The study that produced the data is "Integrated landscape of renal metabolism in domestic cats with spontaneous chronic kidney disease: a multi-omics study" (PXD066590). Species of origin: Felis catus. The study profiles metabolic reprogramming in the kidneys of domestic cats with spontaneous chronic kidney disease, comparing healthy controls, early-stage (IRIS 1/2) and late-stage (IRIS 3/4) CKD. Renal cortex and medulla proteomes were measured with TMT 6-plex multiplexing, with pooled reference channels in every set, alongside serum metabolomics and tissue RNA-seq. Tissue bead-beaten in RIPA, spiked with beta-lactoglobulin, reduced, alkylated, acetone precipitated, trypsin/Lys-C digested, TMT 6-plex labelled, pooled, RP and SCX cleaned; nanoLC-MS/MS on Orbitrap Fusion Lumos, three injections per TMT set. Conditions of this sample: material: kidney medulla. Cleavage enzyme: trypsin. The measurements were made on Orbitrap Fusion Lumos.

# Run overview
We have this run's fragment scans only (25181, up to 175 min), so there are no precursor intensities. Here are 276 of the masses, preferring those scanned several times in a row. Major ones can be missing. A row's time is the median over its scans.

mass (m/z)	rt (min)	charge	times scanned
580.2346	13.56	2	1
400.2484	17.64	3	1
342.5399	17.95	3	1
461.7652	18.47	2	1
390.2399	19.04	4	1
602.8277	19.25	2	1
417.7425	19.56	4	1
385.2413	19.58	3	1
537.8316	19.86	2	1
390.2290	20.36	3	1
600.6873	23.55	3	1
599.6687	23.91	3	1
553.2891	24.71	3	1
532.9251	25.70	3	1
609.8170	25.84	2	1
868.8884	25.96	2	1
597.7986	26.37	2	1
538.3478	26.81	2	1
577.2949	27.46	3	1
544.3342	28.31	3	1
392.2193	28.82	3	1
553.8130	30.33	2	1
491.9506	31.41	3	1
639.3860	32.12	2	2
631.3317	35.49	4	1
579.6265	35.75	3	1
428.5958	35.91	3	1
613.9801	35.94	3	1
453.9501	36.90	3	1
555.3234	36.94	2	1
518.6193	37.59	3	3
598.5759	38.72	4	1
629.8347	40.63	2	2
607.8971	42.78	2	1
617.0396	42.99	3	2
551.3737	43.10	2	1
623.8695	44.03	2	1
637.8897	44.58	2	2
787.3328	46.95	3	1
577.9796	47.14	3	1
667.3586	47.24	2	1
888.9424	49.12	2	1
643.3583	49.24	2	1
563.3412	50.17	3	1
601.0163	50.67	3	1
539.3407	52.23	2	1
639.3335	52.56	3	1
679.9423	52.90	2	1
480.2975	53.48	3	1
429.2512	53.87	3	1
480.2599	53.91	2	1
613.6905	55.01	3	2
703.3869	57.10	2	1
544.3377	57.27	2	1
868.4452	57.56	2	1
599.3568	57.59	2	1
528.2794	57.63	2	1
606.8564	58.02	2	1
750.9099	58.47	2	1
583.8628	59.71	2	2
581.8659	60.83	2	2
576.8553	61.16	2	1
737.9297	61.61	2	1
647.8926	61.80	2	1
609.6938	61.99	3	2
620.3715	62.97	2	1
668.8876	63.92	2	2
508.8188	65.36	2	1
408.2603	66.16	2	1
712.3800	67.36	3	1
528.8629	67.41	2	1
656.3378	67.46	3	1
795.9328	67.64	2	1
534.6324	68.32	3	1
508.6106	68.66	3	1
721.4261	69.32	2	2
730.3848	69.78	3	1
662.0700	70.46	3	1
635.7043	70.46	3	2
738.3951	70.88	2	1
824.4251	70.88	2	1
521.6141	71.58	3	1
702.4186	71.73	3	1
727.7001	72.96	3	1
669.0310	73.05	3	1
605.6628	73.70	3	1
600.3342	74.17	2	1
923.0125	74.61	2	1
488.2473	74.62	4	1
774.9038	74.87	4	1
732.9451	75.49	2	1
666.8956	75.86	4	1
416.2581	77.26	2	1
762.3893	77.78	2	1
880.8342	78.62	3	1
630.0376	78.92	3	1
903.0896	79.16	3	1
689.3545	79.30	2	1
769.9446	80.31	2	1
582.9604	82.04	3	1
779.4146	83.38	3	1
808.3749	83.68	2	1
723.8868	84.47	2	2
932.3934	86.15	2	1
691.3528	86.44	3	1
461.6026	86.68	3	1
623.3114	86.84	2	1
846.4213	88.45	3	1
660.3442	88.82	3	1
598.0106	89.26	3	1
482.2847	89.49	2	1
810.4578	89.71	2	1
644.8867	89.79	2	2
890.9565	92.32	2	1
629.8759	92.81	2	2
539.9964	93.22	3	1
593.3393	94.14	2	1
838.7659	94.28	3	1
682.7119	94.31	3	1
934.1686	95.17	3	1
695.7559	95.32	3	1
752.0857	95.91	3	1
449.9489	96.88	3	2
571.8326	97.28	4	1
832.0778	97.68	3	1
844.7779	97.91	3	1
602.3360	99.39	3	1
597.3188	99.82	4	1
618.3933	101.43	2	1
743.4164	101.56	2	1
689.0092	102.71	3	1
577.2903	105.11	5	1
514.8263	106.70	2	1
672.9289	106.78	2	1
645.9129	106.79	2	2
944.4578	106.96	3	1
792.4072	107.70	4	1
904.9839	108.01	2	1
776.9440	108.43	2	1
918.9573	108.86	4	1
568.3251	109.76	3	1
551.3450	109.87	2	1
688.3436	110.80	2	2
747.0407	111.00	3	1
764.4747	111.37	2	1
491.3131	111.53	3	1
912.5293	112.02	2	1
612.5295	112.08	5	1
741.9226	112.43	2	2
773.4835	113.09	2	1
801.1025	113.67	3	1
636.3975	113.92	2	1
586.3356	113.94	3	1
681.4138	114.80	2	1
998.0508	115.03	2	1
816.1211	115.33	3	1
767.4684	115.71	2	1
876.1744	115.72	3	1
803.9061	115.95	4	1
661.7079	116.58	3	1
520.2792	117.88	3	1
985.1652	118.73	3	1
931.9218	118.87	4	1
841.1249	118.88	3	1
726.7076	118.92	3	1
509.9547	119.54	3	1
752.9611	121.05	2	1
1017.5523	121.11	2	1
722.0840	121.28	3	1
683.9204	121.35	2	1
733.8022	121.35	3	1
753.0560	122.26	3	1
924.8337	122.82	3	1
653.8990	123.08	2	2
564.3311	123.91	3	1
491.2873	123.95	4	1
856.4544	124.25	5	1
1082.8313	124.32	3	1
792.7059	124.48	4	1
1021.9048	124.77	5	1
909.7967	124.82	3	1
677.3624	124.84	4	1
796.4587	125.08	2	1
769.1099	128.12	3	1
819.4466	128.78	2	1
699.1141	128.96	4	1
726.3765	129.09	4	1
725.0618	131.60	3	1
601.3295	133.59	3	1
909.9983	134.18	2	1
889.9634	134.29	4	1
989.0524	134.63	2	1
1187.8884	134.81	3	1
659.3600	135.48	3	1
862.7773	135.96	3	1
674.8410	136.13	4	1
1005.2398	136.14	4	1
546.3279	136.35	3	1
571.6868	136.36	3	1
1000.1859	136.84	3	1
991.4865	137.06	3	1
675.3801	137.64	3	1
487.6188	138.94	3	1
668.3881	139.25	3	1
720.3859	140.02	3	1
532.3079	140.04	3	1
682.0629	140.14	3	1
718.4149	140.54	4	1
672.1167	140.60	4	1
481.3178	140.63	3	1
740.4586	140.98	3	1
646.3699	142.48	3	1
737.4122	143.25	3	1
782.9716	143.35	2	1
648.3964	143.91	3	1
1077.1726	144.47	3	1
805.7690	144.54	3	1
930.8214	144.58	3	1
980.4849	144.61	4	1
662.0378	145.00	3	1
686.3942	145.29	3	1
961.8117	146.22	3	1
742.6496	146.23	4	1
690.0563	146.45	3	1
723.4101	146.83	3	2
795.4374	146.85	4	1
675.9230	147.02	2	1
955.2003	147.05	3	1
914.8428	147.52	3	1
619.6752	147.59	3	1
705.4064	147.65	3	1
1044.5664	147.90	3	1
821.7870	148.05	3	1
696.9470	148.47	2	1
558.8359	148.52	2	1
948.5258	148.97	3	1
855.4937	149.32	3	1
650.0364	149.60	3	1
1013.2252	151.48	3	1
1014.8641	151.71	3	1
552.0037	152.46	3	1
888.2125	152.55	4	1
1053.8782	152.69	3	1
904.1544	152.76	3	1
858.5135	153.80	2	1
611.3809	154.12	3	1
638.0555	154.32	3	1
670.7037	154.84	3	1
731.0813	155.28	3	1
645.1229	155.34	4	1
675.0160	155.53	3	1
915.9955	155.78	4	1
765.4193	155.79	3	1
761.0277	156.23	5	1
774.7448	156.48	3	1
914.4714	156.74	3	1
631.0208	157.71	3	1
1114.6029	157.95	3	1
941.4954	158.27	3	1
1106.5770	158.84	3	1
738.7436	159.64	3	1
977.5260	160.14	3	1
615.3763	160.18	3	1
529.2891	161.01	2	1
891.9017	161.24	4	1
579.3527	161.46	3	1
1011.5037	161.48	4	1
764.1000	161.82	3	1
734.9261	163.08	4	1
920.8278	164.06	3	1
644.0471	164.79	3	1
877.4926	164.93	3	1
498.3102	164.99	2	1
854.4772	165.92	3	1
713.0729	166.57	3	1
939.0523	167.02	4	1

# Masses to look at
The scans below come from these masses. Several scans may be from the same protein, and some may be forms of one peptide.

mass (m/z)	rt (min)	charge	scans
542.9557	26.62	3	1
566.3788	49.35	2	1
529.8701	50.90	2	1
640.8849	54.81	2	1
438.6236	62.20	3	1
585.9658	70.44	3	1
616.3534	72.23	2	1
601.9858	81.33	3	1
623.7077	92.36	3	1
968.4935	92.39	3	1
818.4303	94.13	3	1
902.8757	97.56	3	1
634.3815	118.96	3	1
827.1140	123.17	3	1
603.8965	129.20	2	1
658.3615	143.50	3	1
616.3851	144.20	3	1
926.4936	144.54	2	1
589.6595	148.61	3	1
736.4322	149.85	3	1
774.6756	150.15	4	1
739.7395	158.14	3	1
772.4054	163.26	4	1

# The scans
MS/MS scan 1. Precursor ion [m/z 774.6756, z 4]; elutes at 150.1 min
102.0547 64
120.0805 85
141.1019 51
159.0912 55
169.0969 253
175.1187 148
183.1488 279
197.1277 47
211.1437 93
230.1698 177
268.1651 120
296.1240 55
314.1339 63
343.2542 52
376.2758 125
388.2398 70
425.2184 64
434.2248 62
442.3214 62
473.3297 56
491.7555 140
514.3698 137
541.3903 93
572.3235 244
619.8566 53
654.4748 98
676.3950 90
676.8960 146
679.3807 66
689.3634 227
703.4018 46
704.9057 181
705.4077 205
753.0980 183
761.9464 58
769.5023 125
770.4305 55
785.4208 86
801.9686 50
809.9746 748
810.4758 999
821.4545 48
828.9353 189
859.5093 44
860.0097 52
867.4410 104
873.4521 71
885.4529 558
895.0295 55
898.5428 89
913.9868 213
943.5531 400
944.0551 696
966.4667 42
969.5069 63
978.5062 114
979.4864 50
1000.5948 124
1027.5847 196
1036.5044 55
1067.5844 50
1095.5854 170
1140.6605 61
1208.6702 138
Sequence: [+229.1629]-LVVLDEELEGISPDELK[+229.1629]DELPER, near certain
Peak labels:
102.0547 64 imm E
120.0805 85 ?
141.1019 51 ?
159.0912 55 ?
169.0969 253 ?
175.1187 148 y1
183.1488 279 ?
197.1277 47 ?
211.1437 93 ?
230.1698 177 whole tag
268.1651 120 ?
296.1240 55 ?
314.1339 63 ?
343.2542 52 b1
376.2758 125 ?
388.2398 70 ?
425.2184 64 ?
434.2248 62 ?
442.3214 62 b2
473.3297 56 ?
491.7555 140 ?
514.3698 137 ?
541.3903 93 b3
572.3235 244 ?
619.8566 53 ?
654.4748 98 b4
676.3950 90 ?
676.8960 146 ?
679.3807 66 y9^2
689.3634 227 ?
703.4018 46 ?
704.9057 181 ?
705.4077 205 ?
753.0980 183 ?
761.9464 58 ?
769.5023 125 b5
770.4305 55 ?
785.4208 86 y11^2
801.9686 50 ?
809.9746 748 ?
810.4758 999 ?
821.4545 48 ?
828.9353 189 y12^2
859.5093 44 ?
860.0097 52 ?
867.4410 104 ?
873.4521 71 ?
885.4529 558 y21^3
895.0295 55 ?
898.5428 89 b6
913.9868 213 y14^2
943.5531 400 ?
944.0551 696 ?
966.4667 42 ?
969.5069 63 y15-18^2
978.5062 114 y15^2
979.4864 50 ?
1000.5948 124 ?
1027.5847 196 b7
1036.5044 55 ?
1067.5844 50 ?
1095.5854 170 ?
1140.6605 61 b8
1208.6702 138 ?

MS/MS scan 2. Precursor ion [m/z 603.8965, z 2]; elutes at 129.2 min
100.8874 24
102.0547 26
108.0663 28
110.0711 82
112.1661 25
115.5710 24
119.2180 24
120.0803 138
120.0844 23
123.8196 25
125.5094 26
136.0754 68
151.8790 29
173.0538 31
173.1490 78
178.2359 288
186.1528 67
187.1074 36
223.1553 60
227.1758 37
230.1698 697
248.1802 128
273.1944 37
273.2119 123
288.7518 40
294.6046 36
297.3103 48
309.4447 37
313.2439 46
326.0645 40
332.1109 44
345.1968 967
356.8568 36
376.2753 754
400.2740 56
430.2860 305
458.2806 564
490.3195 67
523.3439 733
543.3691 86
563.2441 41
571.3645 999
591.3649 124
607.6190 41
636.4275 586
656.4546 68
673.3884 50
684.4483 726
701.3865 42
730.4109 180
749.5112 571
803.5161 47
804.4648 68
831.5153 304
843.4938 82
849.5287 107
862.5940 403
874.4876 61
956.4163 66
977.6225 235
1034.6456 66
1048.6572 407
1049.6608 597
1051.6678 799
Sequence: no reliable match

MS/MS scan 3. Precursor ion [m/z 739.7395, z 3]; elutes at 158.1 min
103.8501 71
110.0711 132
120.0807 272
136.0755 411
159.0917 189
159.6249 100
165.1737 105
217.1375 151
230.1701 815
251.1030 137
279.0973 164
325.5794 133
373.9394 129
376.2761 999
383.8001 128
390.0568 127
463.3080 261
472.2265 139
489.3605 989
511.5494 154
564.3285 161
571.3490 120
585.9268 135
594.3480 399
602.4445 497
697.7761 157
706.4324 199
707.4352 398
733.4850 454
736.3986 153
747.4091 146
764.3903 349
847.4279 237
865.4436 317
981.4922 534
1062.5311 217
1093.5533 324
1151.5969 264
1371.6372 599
Sequence: [+229.1629]-FNSWTLDYDIMLIK[+229.1629], near certain
Peak labels:
103.8501 71 ?
110.0711 132 ?
120.0807 272 imm F
136.0755 411 imm Y
159.0917 189 imm W
159.6249 100 ?
165.1737 105 ?
217.1375 151 ?
230.1701 815 whole tag
251.1030 137 int. DY-28
279.0973 164 int. DY
325.5794 133 ?
373.9394 129 ?
376.2761 999 y1
383.8001 128 ?
390.0568 127 ?
463.3080 261 ?
472.2265 139 ?
489.3605 989 y2
511.5494 154 ?
564.3285 161 ?
571.3490 120 ?
585.9268 135 ?
594.3480 399 ?
602.4445 497 y3
697.7761 157 ?
706.4324 199 ?
707.4352 398 ?
733.4850 454 y4
736.3986 153 a4
747.4091 146 ?
764.3903 349 b4
847.4279 237 b5-18
865.4436 317 b5
981.4922 534 ?
1062.5311 217 ?
1093.5533 324 b7
1151.5969 264 ?
1371.6372 599 b9

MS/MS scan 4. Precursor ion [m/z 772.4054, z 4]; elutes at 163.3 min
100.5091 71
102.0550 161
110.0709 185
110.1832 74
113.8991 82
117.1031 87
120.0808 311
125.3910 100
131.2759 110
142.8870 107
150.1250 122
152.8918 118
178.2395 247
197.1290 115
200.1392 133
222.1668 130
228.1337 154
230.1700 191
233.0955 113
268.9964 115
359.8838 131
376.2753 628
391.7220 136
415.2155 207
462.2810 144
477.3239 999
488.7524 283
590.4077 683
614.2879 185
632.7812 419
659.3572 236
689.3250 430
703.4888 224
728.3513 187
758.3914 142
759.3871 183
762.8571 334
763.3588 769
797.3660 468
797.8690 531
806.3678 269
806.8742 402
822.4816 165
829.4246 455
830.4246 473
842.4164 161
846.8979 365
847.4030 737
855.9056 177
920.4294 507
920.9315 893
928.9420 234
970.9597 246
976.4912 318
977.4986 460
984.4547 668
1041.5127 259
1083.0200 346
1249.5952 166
Sequence: [+229.1629]-VMYMDEEHLFSVEQITAMLLTK[+229.1629], near certain
Peak labels:
100.5091 71 ?
102.0550 161 imm E
110.0709 185 imm H
110.1832 74 ?
113.8991 82 ?
117.1031 87 ?
120.0808 311 imm F
125.3910 100 ?
131.2759 110 ?
142.8870 107 ?
150.1250 122 ?
152.8918 118 ?
178.2395 247 ?
197.1290 115 ?
200.1392 133 ?
222.1668 130 ?
228.1337 154 ?
230.1700 191 whole tag
233.0955 113 ?
268.9964 115 ?
359.8838 131 ?
376.2753 628 y1
391.7220 136 ?
415.2155 207 ?
462.2810 144 ?
477.3239 999 y2
488.7524 283 ?
590.4077 683 y3
614.2879 185 ?
632.7812 419 b8^2
659.3572 236 ?
689.3250 430 b9^2
703.4888 224 y4
728.3513 187 ?
758.3914 142 ?
759.3871 183 ?
762.8571 334 b10^2
763.3588 769 ?
797.3660 468 b11-18^2
797.8690 531 b11-18^2 iso1
806.3678 269 b11^2
806.8742 402 b11^2 iso1
822.4816 165 ?
829.4246 455 ?
830.4246 473 ?
842.4164 161 ?
846.8979 365 b12-18^2
847.4030 737 b12-18^2 iso1
855.9056 177 b12^2
920.4294 507 b13^2
920.9315 893 b13^2 iso1
928.9420 234 ?
970.9597 246 ?
976.4912 318 ?
977.4986 460 ?
984.4547 668 b14^2
1041.5127 259 ?
1083.0200 346 b16-17^2
1249.5952 166 ?

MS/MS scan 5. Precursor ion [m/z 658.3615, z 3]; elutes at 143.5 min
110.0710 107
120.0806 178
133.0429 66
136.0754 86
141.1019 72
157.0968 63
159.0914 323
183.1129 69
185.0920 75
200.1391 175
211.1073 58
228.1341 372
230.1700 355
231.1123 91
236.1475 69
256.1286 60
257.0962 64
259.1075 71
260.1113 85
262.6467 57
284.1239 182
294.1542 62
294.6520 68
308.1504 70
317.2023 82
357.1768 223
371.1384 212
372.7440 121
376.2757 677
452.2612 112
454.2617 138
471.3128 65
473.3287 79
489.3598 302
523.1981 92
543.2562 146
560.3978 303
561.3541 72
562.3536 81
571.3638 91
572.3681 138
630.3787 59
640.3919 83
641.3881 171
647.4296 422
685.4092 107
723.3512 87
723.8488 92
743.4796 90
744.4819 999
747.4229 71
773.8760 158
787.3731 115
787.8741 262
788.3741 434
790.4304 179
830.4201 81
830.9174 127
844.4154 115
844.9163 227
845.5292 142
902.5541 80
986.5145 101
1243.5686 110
Sequence: NLEWIAGGTWTPSALK[+229.1629], near certain
Peak labels:
110.0710 107 ?
120.0806 178 ?
133.0429 66 ?
136.0754 86 ?
141.1019 72 ?
157.0968 63 int. PS-28
159.0914 323 imm W
183.1129 69 ?
185.0920 75 int. PS
200.1391 175 a2
211.1073 58 b2-17
228.1341 372 b2
230.1700 355 whole tag
231.1123 91 ?
236.1475 69 ?
256.1286 60 int. PSA
257.0962 64 ?
259.1075 71 ?
260.1113 85 ?
262.6467 57 ?
284.1239 182 ?
294.1542 62 ?
294.6520 68 ?
308.1504 70 ?
317.2023 82 ?
357.1768 223 b3
371.1384 212 ?
372.7440 121 y5^2
376.2757 677 y1
452.2612 112 ?
454.2617 138 ?
471.3128 65 ?
473.3287 79 ?
489.3598 302 y2
523.1981 92 ?
543.2562 146 b4
560.3978 303 y3
561.3541 72 ?
562.3536 81 ?
571.3638 91 ?
572.3681 138 ?
630.3787 59 ?
640.3919 83 ?
641.3881 171 ?
647.4296 422 y4
685.4092 107 ?
723.3512 87 ?
723.8488 92 ?
743.4796 90 ?
744.4819 999 y5
747.4229 71 ?
773.8760 158 ?
787.3731 115 ?
787.8741 262 ?
788.3741 434 ?
790.4304 179 ?
830.4201 81 ?
830.9174 127 ?
844.4154 115 ?
844.9163 227 ?
845.5292 142 y6
902.5541 80 ?
986.5145 101 ?
1243.5686 110 ?

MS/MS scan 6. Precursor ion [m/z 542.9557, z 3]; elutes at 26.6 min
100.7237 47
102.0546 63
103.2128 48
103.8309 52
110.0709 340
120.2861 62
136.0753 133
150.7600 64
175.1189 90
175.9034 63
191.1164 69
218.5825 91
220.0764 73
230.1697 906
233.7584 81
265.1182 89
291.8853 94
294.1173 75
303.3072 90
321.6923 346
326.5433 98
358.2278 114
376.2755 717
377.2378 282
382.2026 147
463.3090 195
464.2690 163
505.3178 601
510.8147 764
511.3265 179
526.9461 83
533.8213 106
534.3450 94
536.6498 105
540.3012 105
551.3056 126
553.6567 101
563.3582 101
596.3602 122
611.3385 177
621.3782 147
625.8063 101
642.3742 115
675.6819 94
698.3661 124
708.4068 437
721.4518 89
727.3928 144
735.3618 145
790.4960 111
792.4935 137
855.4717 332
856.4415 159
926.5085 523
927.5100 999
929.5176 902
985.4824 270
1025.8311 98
Sequence: [+229.1629]-FYASTGEHEK[+229.1629], near certain
Peak labels:
100.7237 47 ?
102.0546 63 imm E
103.2128 48 ?
103.8309 52 ?
110.0709 340 imm H
120.2861 62 ?
136.0753 133 imm Y
150.7600 64 ?
175.1189 90 ?
175.9034 63 ?
191.1164 69 ?
218.5825 91 ?
220.0764 73 ?
230.1697 906 whole tag
233.7584 81 ?
265.1182 89 ?
291.8853 94 ?
294.1173 75 ?
303.3072 90 ?
321.6923 346 y3^2
326.5433 98 ?
358.2278 114 ?
376.2755 717 y1
377.2378 282 b1
382.2026 147 ?
463.3090 195 ?
464.2690 163 ?
505.3178 601 y2
510.8147 764 ?
511.3265 179 ?
526.9461 83 ?
533.8213 106 ?
534.3450 94 ?
536.6498 105 ?
540.3012 105 b2
551.3056 126 ?
553.6567 101 ?
563.3582 101 ?
596.3602 122 ?
611.3385 177 b3
621.3782 147 ?
625.8063 101 ?
642.3742 115 y3
675.6819 94 ?
698.3661 124 b4
708.4068 437 ?
721.4518 89 ?
727.3928 144 ?
735.3618 145 ?
790.4960 111 ?
792.4935 137 ?
855.4717 332 ?
856.4415 159 b6
926.5085 523 ?
927.5100 999 ?
929.5176 902 ?
985.4824 270 b7
1025.8311 98 ?

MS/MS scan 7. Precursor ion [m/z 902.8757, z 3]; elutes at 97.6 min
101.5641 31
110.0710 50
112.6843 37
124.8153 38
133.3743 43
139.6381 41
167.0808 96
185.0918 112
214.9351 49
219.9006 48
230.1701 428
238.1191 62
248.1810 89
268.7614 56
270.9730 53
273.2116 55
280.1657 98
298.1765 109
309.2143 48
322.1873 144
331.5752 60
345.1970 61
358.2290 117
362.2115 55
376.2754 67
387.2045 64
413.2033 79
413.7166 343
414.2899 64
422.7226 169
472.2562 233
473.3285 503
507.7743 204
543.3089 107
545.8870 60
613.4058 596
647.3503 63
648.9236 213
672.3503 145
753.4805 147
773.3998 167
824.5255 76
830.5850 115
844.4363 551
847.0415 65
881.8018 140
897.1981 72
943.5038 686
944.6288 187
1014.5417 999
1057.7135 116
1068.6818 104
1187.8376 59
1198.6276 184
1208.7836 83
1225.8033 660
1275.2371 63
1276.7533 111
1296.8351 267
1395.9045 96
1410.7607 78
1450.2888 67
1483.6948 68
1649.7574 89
Sequence: [+229.1629]-QGQETAVAPSLVAPALNK[+229.1629]PK[+229.1629], near certain
Peak labels:
101.5641 31 ?
110.0710 50 ?
112.6843 37 ?
124.8153 38 ?
133.3743 43 ?
139.6381 41 ?
167.0808 96 int. PS-18
185.0918 112 int. PS
214.9351 49 ?
219.9006 48 ?
230.1701 428 whole tag
238.1191 62 ?
248.1810 89 ?
268.7614 56 ?
270.9730 53 ?
273.2116 55 ?
280.1657 98 int. PSL-18
298.1765 109 int. PSL
309.2143 48 ?
322.1873 144 ?
331.5752 60 ?
345.1970 61 ?
358.2290 117 b1
362.2115 55 ?
376.2754 67 y1
387.2045 64 ?
413.2033 79 ?
413.7166 343 ?
414.2899 64 ?
422.7226 169 ?
472.2562 233 ?
473.3285 503 y2
507.7743 204 ?
543.3089 107 b3
545.8870 60 ?
613.4058 596 y7^2
647.3503 63 ?
648.9236 213 y8^2
672.3503 145 b4
753.4805 147 int. PALNK[+229.1629]
773.3998 167 b5
824.5255 76 ?
830.5850 115 y3
844.4363 551 b6
847.0415 65 y12^2
881.8018 140 ?
897.1981 72 p-17^3
943.5038 686 b7
944.6288 187 y4
1014.5417 999 b8
1057.7135 116 y5
1068.6818 104 ?
1187.8376 59 ?
1198.6276 184 b10
1208.7836 83 y7-17
1225.8033 660 y7
1275.2371 63 ?
1276.7533 111 ?
1296.8351 267 y8
1395.9045 96 y9
1410.7607 78 ?
1450.2888 67 ?
1483.6948 68 ?
1649.7574 89 ?

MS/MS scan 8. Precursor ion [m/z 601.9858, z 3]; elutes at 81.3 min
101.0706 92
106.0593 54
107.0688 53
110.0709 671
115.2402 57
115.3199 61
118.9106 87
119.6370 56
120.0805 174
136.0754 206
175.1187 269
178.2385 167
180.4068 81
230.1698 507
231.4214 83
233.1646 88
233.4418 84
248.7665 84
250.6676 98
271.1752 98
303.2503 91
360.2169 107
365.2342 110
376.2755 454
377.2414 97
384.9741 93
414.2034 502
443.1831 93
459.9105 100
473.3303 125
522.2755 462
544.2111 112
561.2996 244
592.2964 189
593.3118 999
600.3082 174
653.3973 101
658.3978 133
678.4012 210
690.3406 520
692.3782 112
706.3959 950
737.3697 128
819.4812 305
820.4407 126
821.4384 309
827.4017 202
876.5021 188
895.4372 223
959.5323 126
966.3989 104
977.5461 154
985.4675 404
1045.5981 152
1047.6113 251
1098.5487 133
Sequence: [+229.1629]-SFSFESALTRHHR, likely
Peak labels:
101.0706 92 ?
106.0593 54 ?
107.0688 53 ?
110.0709 671 imm H
115.2402 57 ?
115.3199 61 ?
118.9106 87 ?
119.6370 56 ?
120.0805 174 imm F
136.0754 206 ?
175.1187 269 y1
178.2385 167 ?
180.4068 81 ?
230.1698 507 whole tag
231.4214 83 ?
233.1646 88 ?
233.4418 84 ?
248.7665 84 ?
250.6676 98 ?
271.1752 98 ?
303.2503 91 ?
360.2169 107 ?
365.2342 110 ?
376.2755 454 ?
377.2414 97 ?
384.9741 93 ?
414.2034 502 ?
443.1831 93 ?
459.9105 100 ?
473.3303 125 ?
522.2755 462 ?
544.2111 112 ?
561.2996 244 ?
592.2964 189 ?
593.3118 999 ?
600.3082 174 ?
653.3973 101 ?
658.3978 133 ?
678.4012 210 ?
690.3406 520 ?
692.3782 112 ?
706.3959 950 y5
737.3697 128 ?
819.4812 305 y6
820.4407 126 ?
821.4384 309 ?
827.4017 202 b5
876.5021 188 ?
895.4372 223 ?
959.5323 126 y8-18
966.3989 104 ?
977.5461 154 y8
985.4675 404 b7
1045.5981 152 ?
1047.6113 251 ?
1098.5487 133 b8

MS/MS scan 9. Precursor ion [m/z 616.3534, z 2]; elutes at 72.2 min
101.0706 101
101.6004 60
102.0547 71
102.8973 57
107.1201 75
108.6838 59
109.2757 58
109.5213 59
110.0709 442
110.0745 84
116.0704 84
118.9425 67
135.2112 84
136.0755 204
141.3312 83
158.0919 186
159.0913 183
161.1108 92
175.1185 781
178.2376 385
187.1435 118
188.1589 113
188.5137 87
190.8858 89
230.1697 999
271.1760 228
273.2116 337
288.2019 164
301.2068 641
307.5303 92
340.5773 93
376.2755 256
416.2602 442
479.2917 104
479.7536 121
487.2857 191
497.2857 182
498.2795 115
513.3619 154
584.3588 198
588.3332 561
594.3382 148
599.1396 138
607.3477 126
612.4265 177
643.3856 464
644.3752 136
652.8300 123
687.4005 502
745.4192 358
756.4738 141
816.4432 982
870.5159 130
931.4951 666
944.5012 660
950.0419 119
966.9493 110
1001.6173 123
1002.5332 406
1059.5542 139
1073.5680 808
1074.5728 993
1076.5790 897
Sequence: [+229.1629]-AWTVEQLR, near certain
Peak labels:
101.0706 101 imm Q
101.6004 60 ?
102.0547 71 imm E
102.8973 57 ?
107.1201 75 ?
108.6838 59 ?
109.2757 58 ?
109.5213 59 ?
110.0709 442 ?
110.0745 84 ?
116.0704 84 ?
118.9425 67 ?
135.2112 84 ?
136.0755 204 ?
141.3312 83 ?
158.0919 186 y1-17
159.0913 183 imm W
161.1108 92 ?
175.1185 781 y1
178.2376 385 ?
187.1435 118 ?
188.1589 113 ?
188.5137 87 ?
190.8858 89 ?
230.1697 999 whole tag
271.1760 228 y2-17
273.2116 337 a1
288.2019 164 y2
301.2068 641 b1
307.5303 92 ?
340.5773 93 ?
376.2755 256 ?
416.2602 442 y3
479.2917 104 ?
479.7536 121 ?
487.2857 191 b2
497.2857 182 ?
498.2795 115 ?
513.3619 154 ?
584.3588 198 ?
588.3332 561 b3
594.3382 148 ?
599.1396 138 ?
607.3477 126 p-18^2
612.4265 177 ?
643.3856 464 ?
644.3752 136 y5
652.8300 123 ?
687.4005 502 b4
745.4192 358 y6
756.4738 141 ?
816.4432 982 b5
870.5159 130 ?
931.4951 666 y7
944.5012 660 b6
950.0419 119 ?
966.9493 110 ?
1001.6173 123 ?
1002.5332 406 ?
1059.5542 139 ?
1073.5680 808 ?
1074.5728 993 ?
1076.5790 897 ?

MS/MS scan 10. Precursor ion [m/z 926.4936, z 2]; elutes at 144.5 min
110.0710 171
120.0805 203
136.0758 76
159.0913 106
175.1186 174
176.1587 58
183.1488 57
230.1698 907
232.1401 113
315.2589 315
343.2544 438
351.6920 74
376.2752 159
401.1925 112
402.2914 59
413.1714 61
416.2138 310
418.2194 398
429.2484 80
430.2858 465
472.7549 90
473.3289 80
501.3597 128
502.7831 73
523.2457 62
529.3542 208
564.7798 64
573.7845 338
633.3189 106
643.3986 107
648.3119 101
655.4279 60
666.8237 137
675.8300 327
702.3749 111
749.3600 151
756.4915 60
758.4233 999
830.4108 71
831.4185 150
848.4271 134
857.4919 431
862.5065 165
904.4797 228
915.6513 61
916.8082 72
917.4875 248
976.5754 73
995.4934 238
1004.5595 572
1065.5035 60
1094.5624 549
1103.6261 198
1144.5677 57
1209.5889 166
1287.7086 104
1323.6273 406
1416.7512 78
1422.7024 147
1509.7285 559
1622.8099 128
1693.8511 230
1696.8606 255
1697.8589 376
Sequence: [+229.1629]-LSVNDVFVTTEWGR, near certain
Peak labels:
110.0710 171 ?
120.0805 203 imm F
136.0758 76 ?
159.0913 106 imm W
175.1186 174 y1
176.1587 58 ?
183.1488 57 ?
230.1698 907 whole tag
232.1401 113 y2
315.2589 315 a1
343.2544 438 b1
351.6920 74 ?
376.2752 159 ?
401.1925 112 y3-17
402.2914 59 a2
413.1714 61 ?
416.2138 310 ?
418.2194 398 y3
429.2484 80 ?
430.2858 465 b2
472.7549 90 ?
473.3289 80 ?
501.3597 128 a3
502.7831 73 ?
523.2457 62 ?
529.3542 208 b3
564.7798 64 ?
573.7845 338 ?
633.3189 106 ?
643.3986 107 b4
648.3119 101 y5
655.4279 60 ?
666.8237 137 ?
675.8300 327 ?
702.3749 111 ?
749.3600 151 y6
756.4915 60 ?
758.4233 999 b5
830.4108 71 y7-18
831.4185 150 ?
848.4271 134 y7
857.4919 431 b6
862.5065 165 ?
904.4797 228 ?
915.6513 61 ?
916.8082 72 ?
917.4875 248 p-18^2
976.5754 73 ?
995.4934 238 y8
1004.5595 572 b7
1065.5035 60 ?
1094.5624 549 y9
1103.6261 198 b8
1144.5677 57 ?
1209.5889 166 y10
1287.7086 104 b10-18
1323.6273 406 y11
1416.7512 78 b11-18
1422.7024 147 y12
1509.7285 559 y13
1622.8099 128 ?
1693.8511 230 ?
1696.8606 255 ?
1697.8589 376 ?

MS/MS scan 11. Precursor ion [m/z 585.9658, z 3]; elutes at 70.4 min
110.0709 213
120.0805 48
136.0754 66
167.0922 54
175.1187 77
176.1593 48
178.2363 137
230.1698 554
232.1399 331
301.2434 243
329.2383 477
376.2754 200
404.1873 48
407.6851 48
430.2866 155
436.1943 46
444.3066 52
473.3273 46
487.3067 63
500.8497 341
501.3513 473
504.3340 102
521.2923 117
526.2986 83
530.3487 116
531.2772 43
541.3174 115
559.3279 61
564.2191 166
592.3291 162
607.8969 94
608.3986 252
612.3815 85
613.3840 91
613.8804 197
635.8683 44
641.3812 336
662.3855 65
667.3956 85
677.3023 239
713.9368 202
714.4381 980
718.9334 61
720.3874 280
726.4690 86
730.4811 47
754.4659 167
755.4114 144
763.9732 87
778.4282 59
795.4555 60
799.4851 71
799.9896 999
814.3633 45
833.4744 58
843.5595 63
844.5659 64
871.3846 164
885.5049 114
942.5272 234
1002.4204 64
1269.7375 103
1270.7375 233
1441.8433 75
Sequence: [+229.1629]-VTPNLMGHLC[+57.0215]GN[+0.9840]GR, very likely
Peak labels:
110.0709 213 imm H
120.0805 48 ?
136.0754 66 ?
167.0922 54 ?
175.1187 77 y1
176.1593 48 ?
178.2363 137 ?
230.1698 554 whole tag
232.1399 331 y2
301.2434 243 a1
329.2383 477 b1
376.2754 200 ?
404.1873 48 y4
407.6851 48 y7^2
430.2866 155 b2
436.1943 46 y8^2
444.3066 52 ?
473.3273 46 ?
487.3067 63 ?
500.8497 341 ?
501.3513 473 ?
504.3340 102 ?
521.2923 117 ?
526.2986 83 ?
530.3487 116 ?
531.2772 43 ?
541.3174 115 ?
559.3279 61 ?
564.2191 166 y5
592.3291 162 ?
607.8969 94 ?
608.3986 252 ?
612.3815 85 ?
613.3840 91 a4
613.8804 197 ?
635.8683 44 ?
641.3812 336 b4
662.3855 65 ?
667.3956 85 ?
677.3023 239 y6
713.9368 202 ?
714.4381 980 ?
718.9334 61 ?
720.3874 280 ?
726.4690 86 a5
730.4811 47 ?
754.4659 167 b5
755.4114 144 ?
763.9732 87 ?
778.4282 59 ?
795.4555 60 ?
799.4851 71 ?
799.9896 999 ?
814.3633 45 y7
833.4744 58 ?
843.5595 63 ?
844.5659 64 ?
871.3846 164 y8
885.5049 114 b6
942.5272 234 b7
1002.4204 64 y9
1269.7375 103 ?
1270.7375 233 ?
1441.8433 75 ?

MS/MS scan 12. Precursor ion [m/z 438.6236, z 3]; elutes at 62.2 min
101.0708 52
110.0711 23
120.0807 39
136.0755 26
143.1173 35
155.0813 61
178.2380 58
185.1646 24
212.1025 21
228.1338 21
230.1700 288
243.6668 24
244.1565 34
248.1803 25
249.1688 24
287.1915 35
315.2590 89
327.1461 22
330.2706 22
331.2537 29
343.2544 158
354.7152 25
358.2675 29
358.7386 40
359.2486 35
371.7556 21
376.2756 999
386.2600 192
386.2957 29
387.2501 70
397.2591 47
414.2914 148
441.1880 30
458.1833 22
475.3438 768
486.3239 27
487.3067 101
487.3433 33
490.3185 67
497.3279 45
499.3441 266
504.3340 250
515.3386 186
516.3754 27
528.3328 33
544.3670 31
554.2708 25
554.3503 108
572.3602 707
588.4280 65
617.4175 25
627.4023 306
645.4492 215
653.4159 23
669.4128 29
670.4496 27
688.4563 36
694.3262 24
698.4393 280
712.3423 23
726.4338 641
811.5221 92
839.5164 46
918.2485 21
Sequence: [+229.1629]-IATGPGIVK[+229.1629], near certain
Peak labels:
101.0708 52 ?
110.0711 23 ?
120.0807 39 ?
136.0755 26 ?
143.1173 35 ?
155.0813 61 int. GP
178.2380 58 ?
185.1646 24 ?
212.1025 21 int. GPG
228.1338 21 ?
230.1700 288 whole tag
243.6668 24 ?
244.1565 34 ?
248.1803 25 ?
249.1688 24 ?
287.1915 35 ?
315.2590 89 a1
327.1461 22 ?
330.2706 22 ?
331.2537 29 ?
343.2544 158 b1
354.7152 25 ?
358.2675 29 y1-18
358.7386 40 ?
359.2486 35 y1-17
371.7556 21 y5^2
376.2756 999 y1
386.2600 192 ?
386.2957 29 a2
387.2501 70 ?
397.2591 47 ?
414.2914 148 b2
441.1880 30 ?
458.1833 22 ?
475.3438 768 y2
486.3239 27 ?
487.3067 101 ?
487.3433 33 a3
490.3185 67 ?
497.3279 45 b3-18
499.3441 266 ?
504.3340 250 ?
515.3386 186 b3
516.3754 27 ?
528.3328 33 ?
544.3670 31 a4
554.2708 25 ?
554.3503 108 b4-18
572.3602 707 b4
588.4280 65 y3
617.4175 25 ?
627.4023 306 ?
645.4492 215 y4
653.4159 23 ?
669.4128 29 b5
670.4496 27 ?
688.4563 36 ?
694.3262 24 ?
698.4393 280 a6
712.3423 23 ?
726.4338 641 b6
811.5221 92 a7
839.5164 46 b7
918.2485 21 ?

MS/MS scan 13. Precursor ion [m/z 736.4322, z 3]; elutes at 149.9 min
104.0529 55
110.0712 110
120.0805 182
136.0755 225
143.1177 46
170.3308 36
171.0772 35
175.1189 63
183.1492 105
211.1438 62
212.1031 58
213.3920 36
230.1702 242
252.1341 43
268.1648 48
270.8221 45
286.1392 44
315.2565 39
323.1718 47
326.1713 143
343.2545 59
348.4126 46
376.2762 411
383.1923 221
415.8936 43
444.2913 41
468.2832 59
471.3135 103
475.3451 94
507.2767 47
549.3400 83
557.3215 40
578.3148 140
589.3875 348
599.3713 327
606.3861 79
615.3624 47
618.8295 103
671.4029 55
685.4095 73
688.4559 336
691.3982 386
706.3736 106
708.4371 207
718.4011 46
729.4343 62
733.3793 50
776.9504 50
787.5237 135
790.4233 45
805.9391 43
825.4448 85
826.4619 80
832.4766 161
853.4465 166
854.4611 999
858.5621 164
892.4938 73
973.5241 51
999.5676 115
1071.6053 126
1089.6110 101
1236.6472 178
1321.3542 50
Sequence: [+229.1629]-YNALYPLDGLAVVNVK[+229.1629], near certain
Peak labels:
104.0529 55 ?
110.0712 110 ?
120.0805 182 ?
136.0755 225 imm Y
143.1177 46 ?
170.3308 36 ?
171.0772 35 ?
175.1189 63 ?
183.1492 105 int. PL-28
211.1438 62 int. PL
212.1031 58 ?
213.3920 36 ?
230.1702 242 whole tag
252.1341 43 ?
268.1648 48 ?
270.8221 45 ?
286.1392 44 int. LDG
315.2565 39 ?
323.1718 47 ?
326.1713 143 int. PLD
343.2545 59 ?
348.4126 46 ?
376.2762 411 y1
383.1923 221 int. PLDG
415.8936 43 ?
444.2913 41 ?
468.2832 59 ?
471.3135 103 ?
475.3451 94 y2
507.2767 47 b2
549.3400 83 ?
557.3215 40 ?
578.3148 140 b3
589.3875 348 y3
599.3713 327 ?
606.3861 79 ?
615.3624 47 ?
618.8295 103 ?
671.4029 55 ?
685.4095 73 ?
688.4559 336 y4
691.3982 386 b4
706.3736 106 ?
708.4371 207 ?
718.4011 46 ?
729.4343 62 ?
733.3793 50 ?
776.9504 50 ?
787.5237 135 y5
790.4233 45 ?
805.9391 43 ?
825.4448 85 ?
826.4619 80 a5
832.4766 161 ?
853.4465 166 ?
854.4611 999 b5
858.5621 164 y6
892.4938 73 ?
973.5241 51 ?
999.5676 115 ?
1071.6053 126 ?
1089.6110 101 ?
1236.6472 178 b9
1321.3542 50 ?

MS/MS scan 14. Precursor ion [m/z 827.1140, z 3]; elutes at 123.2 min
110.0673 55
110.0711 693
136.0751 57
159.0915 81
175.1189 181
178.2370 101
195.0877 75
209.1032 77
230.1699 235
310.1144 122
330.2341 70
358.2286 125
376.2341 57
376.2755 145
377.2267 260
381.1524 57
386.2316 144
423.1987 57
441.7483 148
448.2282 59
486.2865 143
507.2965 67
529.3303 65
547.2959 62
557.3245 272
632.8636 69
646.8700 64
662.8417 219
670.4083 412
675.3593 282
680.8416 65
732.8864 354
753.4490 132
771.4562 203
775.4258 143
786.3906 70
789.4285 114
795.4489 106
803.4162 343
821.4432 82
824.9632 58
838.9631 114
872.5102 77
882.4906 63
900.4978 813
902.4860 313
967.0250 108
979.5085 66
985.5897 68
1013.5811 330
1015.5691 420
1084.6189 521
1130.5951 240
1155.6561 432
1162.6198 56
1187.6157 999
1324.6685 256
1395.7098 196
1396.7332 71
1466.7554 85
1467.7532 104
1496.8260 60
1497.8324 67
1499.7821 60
Sequence: [+229.1629]-QQALTELAAHGDLVQGAVWSR, near certain
Peak labels:
110.0673 55 ?
110.0711 693 imm H
136.0751 57 ?
159.0915 81 imm W
175.1189 181 y1
178.2370 101 ?
195.0877 75 int. HG
209.1032 77 int. AH
230.1699 235 whole tag
310.1144 122 int. HGD
330.2341 70 a1
358.2286 125 b1
376.2341 57 ?
376.2755 145 ?
377.2267 260 ?
381.1524 57 int. AHGD
386.2316 144 ?
423.1987 57 int. HGDL
441.7483 148 ?
448.2282 59 y3
486.2865 143 b2
507.2965 67 ?
529.3303 65 a3
547.2959 62 y4
557.3245 272 b3
632.8636 69 ?
646.8700 64 ?
662.8417 219 y12^2
670.4083 412 b4
675.3593 282 y6
680.8416 65 ?
732.8864 354 b12^2
753.4490 132 b5-18
771.4562 203 b5
775.4258 143 ?
786.3906 70 y7-17
789.4285 114 b13^2
795.4489 106 ?
803.4162 343 y7
821.4432 82 p-17^3
824.9632 58 ?
838.9631 114 b14^2
872.5102 77 ?
882.4906 63 b6-18
900.4978 813 b6
902.4860 313 y8
967.0250 108 b17^2
979.5085 66 ?
985.5897 68 a7
1013.5811 330 b7
1015.5691 420 y9
1084.6189 521 b8
1130.5951 240 y10
1155.6561 432 b9
1162.6198 56 ?
1187.6157 999 y11
1324.6685 256 y12
1395.7098 196 y13
1396.7332 71 ?
1466.7554 85 y14
1467.7532 104 y14 iso1
1496.8260 60 ?
1497.8324 67 ?
1499.7821 60 ?

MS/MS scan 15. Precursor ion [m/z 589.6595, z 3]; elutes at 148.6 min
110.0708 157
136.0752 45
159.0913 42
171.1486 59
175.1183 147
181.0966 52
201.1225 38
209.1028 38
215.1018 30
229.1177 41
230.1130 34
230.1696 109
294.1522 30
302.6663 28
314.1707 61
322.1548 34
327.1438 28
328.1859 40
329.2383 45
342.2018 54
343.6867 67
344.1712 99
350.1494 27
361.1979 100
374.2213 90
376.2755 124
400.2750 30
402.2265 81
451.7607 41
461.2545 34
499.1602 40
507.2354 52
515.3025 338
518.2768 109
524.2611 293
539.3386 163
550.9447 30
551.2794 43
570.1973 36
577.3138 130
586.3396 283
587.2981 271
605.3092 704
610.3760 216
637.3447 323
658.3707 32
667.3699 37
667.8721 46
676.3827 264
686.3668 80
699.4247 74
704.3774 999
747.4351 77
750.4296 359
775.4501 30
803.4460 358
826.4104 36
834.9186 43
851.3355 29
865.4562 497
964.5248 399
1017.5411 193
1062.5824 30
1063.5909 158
Sequence: [+229.1629]-GSSGSVVVDLLYWR, near certain
Peak labels:
110.0708 157 ?
136.0752 45 imm Y
159.0913 42 imm W
171.1486 59 ?
175.1183 147 y1
181.0966 52 ?
201.1225 38 int. DL-28
209.1028 38 ?
215.1018 30 int. VD
229.1177 41 int. DL
230.1130 34 ?
230.1696 109 whole tag
294.1522 30 ?
302.6663 28 ?
314.1707 61 int. VVD
322.1548 34 int. YW-28
327.1438 28 ?
328.1859 40 int. VDL
329.2383 45 ?
342.2018 54 int. DLL
343.6867 67 ?
344.1712 99 y2-17
350.1494 27 int. YW
361.1979 100 y2
374.2213 90 b2
376.2755 124 ?
400.2750 30 ?
402.2265 81 ?
451.7607 41 ?
461.2545 34 b3
499.1602 40 ?
507.2354 52 y3-17
515.3025 338 ?
518.2768 109 b4
524.2611 293 y3
539.3386 163 ?
550.9447 30 ?
551.2794 43 ?
570.1973 36 ?
577.3138 130 a5
586.3396 283 ?
587.2981 271 b5-18
605.3092 704 b5
610.3760 216 ?
637.3447 323 y4
658.3707 32 ?
667.3699 37 ?
667.8721 46 ?
676.3827 264 a6
686.3668 80 b6-18
699.4247 74 ?
704.3774 999 b6
747.4351 77 ?
750.4296 359 y5
775.4501 30 a7
803.4460 358 b7
826.4104 36 ?
834.9186 43 ?
851.3355 29 ?
865.4562 497 y6
964.5248 399 y7
1017.5411 193 b9
1062.5824 30 ?
1063.5909 158 y8

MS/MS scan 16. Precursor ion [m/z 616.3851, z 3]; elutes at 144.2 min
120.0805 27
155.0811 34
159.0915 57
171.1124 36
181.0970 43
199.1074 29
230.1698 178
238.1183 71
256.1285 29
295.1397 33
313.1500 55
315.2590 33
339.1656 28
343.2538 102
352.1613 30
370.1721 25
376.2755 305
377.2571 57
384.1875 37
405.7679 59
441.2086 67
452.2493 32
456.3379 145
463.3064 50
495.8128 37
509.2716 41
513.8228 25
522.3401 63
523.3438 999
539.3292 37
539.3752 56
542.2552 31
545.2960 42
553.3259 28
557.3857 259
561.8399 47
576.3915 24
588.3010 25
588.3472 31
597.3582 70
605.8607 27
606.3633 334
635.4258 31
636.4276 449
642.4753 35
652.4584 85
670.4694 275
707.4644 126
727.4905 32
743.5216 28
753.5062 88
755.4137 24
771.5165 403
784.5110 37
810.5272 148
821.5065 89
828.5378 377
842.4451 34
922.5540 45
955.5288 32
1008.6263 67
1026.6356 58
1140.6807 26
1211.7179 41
Sequence: [+229.1629]-IITLTGPTNAIFK[+229.1629], near certain
Peak labels:
120.0805 27 imm F
155.0811 34 int. GP
159.0915 57 ?
171.1124 36 int. PT-28
181.0970 43 int. PT-18
199.1074 29 int. PT
230.1698 178 whole tag
238.1183 71 int. TGP-18
256.1285 29 int. TGP
295.1397 33 int. PTN-18
313.1500 55 int. PTN
315.2590 33 a1
339.1656 28 ?
343.2538 102 b1
352.1613 30 ?
370.1721 25 int. GPTN
376.2755 305 y1
377.2571 57 ?
384.1875 37 int. PTNA
405.7679 59 ?
441.2086 67 ?
452.2493 32 ?
456.3379 145 b2
463.3064 50 ?
495.8128 37 ?
509.2716 41 ?
513.8228 25 ?
522.3401 63 ?
523.3438 999 y2
539.3292 37 ?
539.3752 56 b3-18
542.2552 31 ?
545.2960 42 ?
553.3259 28 ?
557.3857 259 b3
561.8399 47 ?
576.3915 24 ?
588.3010 25 ?
588.3472 31 ?
597.3582 70 ?
605.8607 27 ?
606.3633 334 ?
635.4258 31 ?
636.4276 449 y3
642.4753 35 a4
652.4584 85 b4-18
670.4694 275 b4
707.4644 126 y4
727.4905 32 ?
743.5216 28 a5
753.5062 88 b5-18
755.4137 24 ?
771.5165 403 b5
784.5110 37 ?
810.5272 148 b6-18
821.5065 89 y5
828.5378 377 b6
842.4451 34 ?
922.5540 45 y6
955.5288 32 ?
1008.6263 67 b8-18
1026.6356 58 b8
1140.6807 26 b9
1211.7179 41 b10

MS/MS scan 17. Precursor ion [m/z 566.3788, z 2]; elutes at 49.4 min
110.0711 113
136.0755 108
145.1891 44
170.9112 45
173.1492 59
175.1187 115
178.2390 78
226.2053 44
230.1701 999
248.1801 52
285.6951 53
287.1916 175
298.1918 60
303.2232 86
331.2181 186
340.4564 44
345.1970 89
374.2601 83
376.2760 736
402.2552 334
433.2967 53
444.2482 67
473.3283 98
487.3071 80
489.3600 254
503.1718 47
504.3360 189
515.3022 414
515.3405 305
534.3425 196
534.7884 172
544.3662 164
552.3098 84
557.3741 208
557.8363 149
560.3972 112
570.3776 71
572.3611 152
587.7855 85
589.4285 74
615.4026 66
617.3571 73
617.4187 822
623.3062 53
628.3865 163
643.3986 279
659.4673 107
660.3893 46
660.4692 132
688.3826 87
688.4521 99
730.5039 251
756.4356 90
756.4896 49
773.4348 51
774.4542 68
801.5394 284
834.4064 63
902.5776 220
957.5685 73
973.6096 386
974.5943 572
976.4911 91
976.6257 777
Sequence: [+229.1629]-TAIGALK[+229.1629], near certain
Peak labels:
110.0711 113 ?
136.0755 108 ?
145.1891 44 ?
170.9112 45 ?
173.1492 59 ?
175.1187 115 ?
178.2390 78 ?
226.2053 44 ?
230.1701 999 whole tag
248.1801 52 ?
285.6951 53 ?
287.1916 175 ?
298.1918 60 ?
303.2232 86 a1
331.2181 186 b1
340.4564 44 ?
345.1970 89 ?
374.2601 83 a2
376.2760 736 y1
402.2552 334 b2
433.2967 53 ?
444.2482 67 ?
473.3283 98 ?
487.3071 80 ?
489.3600 254 y2
503.1718 47 ?
504.3360 189 ?
515.3022 414 ?
515.3405 305 b3
534.3425 196 ?
534.7884 172 ?
544.3662 164 a4
552.3098 84 ?
557.3741 208 p-18^2
557.8363 149 ?
560.3972 112 y3
570.3776 71 ?
572.3611 152 b4
587.7855 85 ?
589.4285 74 ?
615.4026 66 a5
617.3571 73 ?
617.4187 822 y4
623.3062 53 ?
628.3865 163 ?
643.3986 279 b5
659.4673 107 ?
660.3893 46 ?
660.4692 132 ?
688.3826 87 ?
688.4521 99 ?
730.5039 251 y5
756.4356 90 ?
756.4896 49 b6
773.4348 51 ?
774.4542 68 ?
801.5394 284 y6
834.4064 63 ?
902.5776 220 ?
957.5685 73 ?
973.6096 386 ?
974.5943 572 ?
976.4911 91 ?
976.6257 777 ?

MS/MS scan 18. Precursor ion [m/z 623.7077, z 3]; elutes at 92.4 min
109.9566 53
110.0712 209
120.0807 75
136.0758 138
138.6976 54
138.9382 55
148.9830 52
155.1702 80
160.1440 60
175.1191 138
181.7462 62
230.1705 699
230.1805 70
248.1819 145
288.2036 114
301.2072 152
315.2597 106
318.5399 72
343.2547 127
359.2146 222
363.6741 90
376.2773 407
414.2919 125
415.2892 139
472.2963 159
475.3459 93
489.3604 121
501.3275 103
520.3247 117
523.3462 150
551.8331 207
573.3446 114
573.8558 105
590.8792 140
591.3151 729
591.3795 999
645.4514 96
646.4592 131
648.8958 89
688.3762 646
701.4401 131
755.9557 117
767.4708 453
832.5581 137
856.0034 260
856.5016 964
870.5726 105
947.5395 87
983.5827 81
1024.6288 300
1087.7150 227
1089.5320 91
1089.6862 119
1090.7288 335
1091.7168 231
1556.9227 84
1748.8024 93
Sequence: no reliable match

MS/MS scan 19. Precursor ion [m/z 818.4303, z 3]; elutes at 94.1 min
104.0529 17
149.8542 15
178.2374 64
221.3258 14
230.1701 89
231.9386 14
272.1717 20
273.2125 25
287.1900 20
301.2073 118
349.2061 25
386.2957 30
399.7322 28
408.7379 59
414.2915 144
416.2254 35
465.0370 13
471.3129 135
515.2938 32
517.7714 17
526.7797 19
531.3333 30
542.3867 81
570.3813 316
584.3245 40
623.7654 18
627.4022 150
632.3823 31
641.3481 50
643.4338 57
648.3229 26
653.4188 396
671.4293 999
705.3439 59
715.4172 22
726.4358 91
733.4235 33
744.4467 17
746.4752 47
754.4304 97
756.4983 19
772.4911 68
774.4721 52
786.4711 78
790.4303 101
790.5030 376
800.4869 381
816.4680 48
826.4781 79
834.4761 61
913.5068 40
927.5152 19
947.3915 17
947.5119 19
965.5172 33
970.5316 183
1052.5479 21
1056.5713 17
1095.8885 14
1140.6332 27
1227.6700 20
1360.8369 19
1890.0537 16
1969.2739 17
Sequence: [+229.1629]-TTVTTTMSSSSGLGSPTIVGSPR, very likely
Peak labels:
104.0529 17 imm M
149.8542 15 ?
178.2374 64 ?
221.3258 14 ?
230.1701 89 whole tag
231.9386 14 ?
272.1717 20 y2
273.2125 25 ?
287.1900 20 ?
301.2073 118 ?
349.2061 25 ?
386.2957 30 ?
399.7322 28 ?
408.7379 59 ?
414.2915 144 ?
416.2254 35 y4
465.0370 13 ?
471.3129 135 ?
515.2938 32 y5
517.7714 17 ?
526.7797 19 ?
531.3333 30 b3
542.3867 81 ?
570.3813 316 ?
584.3245 40 ?
623.7654 18 ?
627.4022 150 ?
632.3823 31 b4
641.3481 50 ?
643.4338 57 ?
648.3229 26 ?
653.4188 396 ?
671.4293 999 ?
705.3439 59 ?
715.4172 22 b5-18
726.4358 91 ?
733.4235 33 b5
744.4467 17 ?
746.4752 47 ?
754.4304 97 ?
756.4983 19 ?
772.4911 68 ?
774.4721 52 ?
786.4711 78 ?
790.4303 101 ?
790.5030 376 ?
800.4869 381 ?
816.4680 48 b6-18
826.4781 79 y8
834.4761 61 b6
913.5068 40 y9
927.5152 19 ?
947.3915 17 ?
947.5119 19 b7-18
965.5172 33 b7
970.5316 183 y10
1052.5479 21 b8
1056.5713 17 ?
1095.8885 14 ?
1140.6332 27 y12
1227.6700 20 y13
1360.8369 19 ?
1890.0537 16 ?
1969.2739 17 ?

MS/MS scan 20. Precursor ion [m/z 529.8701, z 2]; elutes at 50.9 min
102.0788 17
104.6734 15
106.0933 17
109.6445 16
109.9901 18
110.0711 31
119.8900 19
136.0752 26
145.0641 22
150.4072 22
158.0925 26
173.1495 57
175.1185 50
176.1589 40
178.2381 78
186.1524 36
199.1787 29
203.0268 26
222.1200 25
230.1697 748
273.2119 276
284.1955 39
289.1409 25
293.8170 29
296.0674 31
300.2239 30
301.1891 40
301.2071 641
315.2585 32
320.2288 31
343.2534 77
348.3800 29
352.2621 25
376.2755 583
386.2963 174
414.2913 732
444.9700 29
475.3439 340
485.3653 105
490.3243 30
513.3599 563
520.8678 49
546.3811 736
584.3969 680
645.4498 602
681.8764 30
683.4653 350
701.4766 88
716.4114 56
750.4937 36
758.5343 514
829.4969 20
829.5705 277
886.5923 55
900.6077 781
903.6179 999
Sequence: no peptide assigned

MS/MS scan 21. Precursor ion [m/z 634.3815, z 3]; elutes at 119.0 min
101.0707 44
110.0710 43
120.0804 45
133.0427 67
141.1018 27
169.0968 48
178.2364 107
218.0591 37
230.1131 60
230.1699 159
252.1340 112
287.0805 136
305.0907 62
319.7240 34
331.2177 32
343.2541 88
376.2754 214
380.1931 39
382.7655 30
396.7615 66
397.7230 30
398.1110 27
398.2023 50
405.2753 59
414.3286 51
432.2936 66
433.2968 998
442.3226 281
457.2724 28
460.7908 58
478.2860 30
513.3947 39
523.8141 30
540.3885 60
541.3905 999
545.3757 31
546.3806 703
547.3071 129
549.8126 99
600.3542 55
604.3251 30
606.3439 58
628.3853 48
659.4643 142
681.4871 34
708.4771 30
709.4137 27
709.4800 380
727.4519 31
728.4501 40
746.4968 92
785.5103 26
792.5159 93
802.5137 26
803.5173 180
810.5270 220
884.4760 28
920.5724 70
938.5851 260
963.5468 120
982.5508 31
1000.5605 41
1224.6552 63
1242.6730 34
Sequence: [+229.1629]-LVVPATQC[+57.0215]GSLIGK[+229.1629], near certain
Peak labels:
101.0707 44 imm Q
110.0710 43 ?
120.0804 45 ?
133.0427 67 imm C(cam)
141.1018 27 int. PA-28
169.0968 48 int. PA
178.2364 107 ?
218.0591 37 int. C[+57.0215]G
230.1131 60 int. TQ
230.1699 159 whole tag
252.1340 112 ?
287.0805 136 int. C[+57.0215]GS-18
305.0907 62 int. C[+57.0215]GS
319.7240 34 ?
331.2177 32 ?
343.2541 88 b1
376.2754 214 y1
380.1931 39 ?
382.7655 30 ?
396.7615 66 ?
397.7230 30 ?
398.1110 27 ?
398.2023 50 int. PATQ
405.2753 59 ?
414.3286 51 a2
432.2936 66 ?
433.2968 998 y2
442.3226 281 b2
457.2724 28 ?
460.7908 58 ?
478.2860 30 ?
513.3947 39 a3
523.8141 30 ?
540.3885 60 ?
541.3905 999 b3
545.3757 31 ?
546.3806 703 y3
547.3071 129 ?
549.8126 99 ?
600.3542 55 ?
604.3251 30 ?
606.3439 58 ?
628.3853 48 ?
659.4643 142 y4
681.4871 34 a5
708.4771 30 ?
709.4137 27 ?
709.4800 380 b5
727.4519 31 ?
728.4501 40 ?
746.4968 92 y5
785.5103 26 y6-18
792.5159 93 b6-18
802.5137 26 ?
803.5173 180 y6
810.5270 220 b6
884.4760 28 ?
920.5724 70 b7-18
938.5851 260 b7
963.5468 120 y7
982.5508 31 ?
1000.5605 41 ?
1224.6552 63 b10-18
1242.6730 34 b10

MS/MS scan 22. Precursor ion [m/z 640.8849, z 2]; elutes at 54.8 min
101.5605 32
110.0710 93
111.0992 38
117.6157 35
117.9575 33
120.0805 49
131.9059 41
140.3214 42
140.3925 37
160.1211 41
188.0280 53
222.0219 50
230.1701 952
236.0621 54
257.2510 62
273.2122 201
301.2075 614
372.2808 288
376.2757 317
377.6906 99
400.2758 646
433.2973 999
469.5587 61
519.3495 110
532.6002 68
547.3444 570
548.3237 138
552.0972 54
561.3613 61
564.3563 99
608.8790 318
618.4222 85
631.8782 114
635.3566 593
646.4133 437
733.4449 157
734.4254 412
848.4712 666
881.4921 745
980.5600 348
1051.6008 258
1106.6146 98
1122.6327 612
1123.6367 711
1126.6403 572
Sequence: [+229.1629]-AVFVSDGK[+229.1629], near certain
Peak labels:
101.5605 32 ?
110.0710 93 ?
111.0992 38 ?
117.6157 35 ?
117.9575 33 ?
120.0805 49 imm F
131.9059 41 ?
140.3214 42 ?
140.3925 37 ?
160.1211 41 ?
188.0280 53 ?
222.0219 50 ?
230.1701 952 whole tag
236.0621 54 ?
257.2510 62 ?
273.2122 201 a1
301.2075 614 b1
372.2808 288 a2
376.2757 317 y1
377.6906 99 ?
400.2758 646 b2
433.2973 999 y2
469.5587 61 ?
519.3495 110 a3
532.6002 68 ?
547.3444 570 b3
548.3237 138 y3
552.0972 54 ?
561.3613 61 ?
564.3563 99 ?
608.8790 318 ?
618.4222 85 a4
631.8782 114 p-18^2
635.3566 593 y4
646.4133 437 b4
733.4449 157 b5
734.4254 412 y5
848.4712 666 b6
881.4921 745 y6
980.5600 348 y7
1051.6008 258 ?
1106.6146 98 ?
1122.6327 612 ?
1123.6367 711 ?
1126.6403 572 ?

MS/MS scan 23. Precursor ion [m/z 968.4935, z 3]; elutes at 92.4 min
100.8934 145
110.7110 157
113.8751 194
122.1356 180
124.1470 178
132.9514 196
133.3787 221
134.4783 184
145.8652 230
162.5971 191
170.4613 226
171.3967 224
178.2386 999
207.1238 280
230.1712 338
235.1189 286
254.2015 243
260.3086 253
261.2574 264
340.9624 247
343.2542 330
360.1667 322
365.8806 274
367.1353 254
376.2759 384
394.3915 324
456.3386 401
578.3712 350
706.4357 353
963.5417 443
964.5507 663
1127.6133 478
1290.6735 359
Sequence: [+229.1629]-LISYQEC[+57.0215]QQPHYYGSEITTK[+229.1629], very likely
Peak labels:
100.8934 145 ?
110.7110 157 ?
113.8751 194 ?
122.1356 180 ?
124.1470 178 ?
132.9514 196 ?
133.3787 221 ?
134.4783 184 ?
145.8652 230 ?
162.5971 191 ?
170.4613 226 ?
171.3967 224 ?
178.2386 999 ?
207.1238 280 ?
230.1712 338 whole tag
235.1189 286 ?
254.2015 243 ?
260.3086 253 ?
261.2574 264 ?
340.9624 247 ?
343.2542 330 b1
360.1667 322 ?
365.8806 274 ?
367.1353 254 ?
376.2759 384 y1
394.3915 324 ?
456.3386 401 b2
578.3712 350 y3
706.4357 353 b4
963.5417 443 b6
964.5507 663 y7
1127.6133 478 y8
1290.6735 359 y9

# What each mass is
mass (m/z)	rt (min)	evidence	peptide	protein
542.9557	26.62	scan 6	[+229.1629]-FYASTGEHEK[+229.1629]	MYOF
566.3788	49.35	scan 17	[+229.1629]-TAIGALK[+229.1629]	PSMD13
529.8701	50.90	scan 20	no label	-
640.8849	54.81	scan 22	[+229.1629]-AVFVSDGK[+229.1629]	CORO1A
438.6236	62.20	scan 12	[+229.1629]-IATGPGIVK[+229.1629]	SYPL1
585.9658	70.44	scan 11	[+229.1629]-VTPNLMGHLC[+57.0215]GN[+0.9840]GR	ECM1
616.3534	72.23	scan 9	[+229.1629]-AWTVEQLR	FKBP3
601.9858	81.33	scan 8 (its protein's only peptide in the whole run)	[+229.1629]-SFSFESALTRHHR (uncertain)	ZNF345, if the peptide is right (rests on one peptide)
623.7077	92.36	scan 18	no label	-
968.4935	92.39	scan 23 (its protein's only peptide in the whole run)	[+229.1629]-LISYQEC[+57.0215]QQPHYYGSEITTK[+229.1629]	PLAU (rests on one peptide)
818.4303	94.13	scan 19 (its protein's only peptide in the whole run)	[+229.1629]-TTVTTTMSSSSGLGSPTIVGSPR	MYADM (rests on one peptide)
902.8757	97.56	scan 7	[+229.1629]-QGQETAVAPSLVAPALNK[+229.1629]PK[+229.1629]	MAPRE1
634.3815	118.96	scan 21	[+229.1629]-LVVPATQC[+57.0215]GSLIGK[+229.1629]	PCBP1
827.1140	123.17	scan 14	[+229.1629]-QQALTELAAHGDLVQGAVWSR	Coronin (A0ABI7WHQ9)
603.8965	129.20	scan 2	no label	-
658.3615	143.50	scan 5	NLEWIAGGTWTPSALK[+229.1629]	COL6A2
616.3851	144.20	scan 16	[+229.1629]-IITLTGPTNAIFK[+229.1629]	PCBP1
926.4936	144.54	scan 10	[+229.1629]-LSVNDVFVTTEWGR	Peroxiredoxin-5 (A0ABI7YRC6)
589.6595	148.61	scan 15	[+229.1629]-GSSGSVVVDLLYWR	RTN4
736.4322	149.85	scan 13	[+229.1629]-YNALYPLDGLAVVNVK[+229.1629]	EXOC8
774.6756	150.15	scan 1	[+229.1629]-LVVLDEELEGISPDELK[+229.1629]DELPER	GMFB
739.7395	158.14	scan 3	[+229.1629]-FNSWTLDYDIMLIK[+229.1629]	trypsin (A0ABI7Z847)
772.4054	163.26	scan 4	[+229.1629]-VMYMDEEHLFSVEQITAMLLTK[+229.1629]	HSPA4L

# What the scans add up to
- Scans 16 and 21: 2 peptides of K Homology domain-containing protein (PCBP1, A0ABI7ZIM8). These scans cover residues 58-70 and 102-115 of its 356 residues.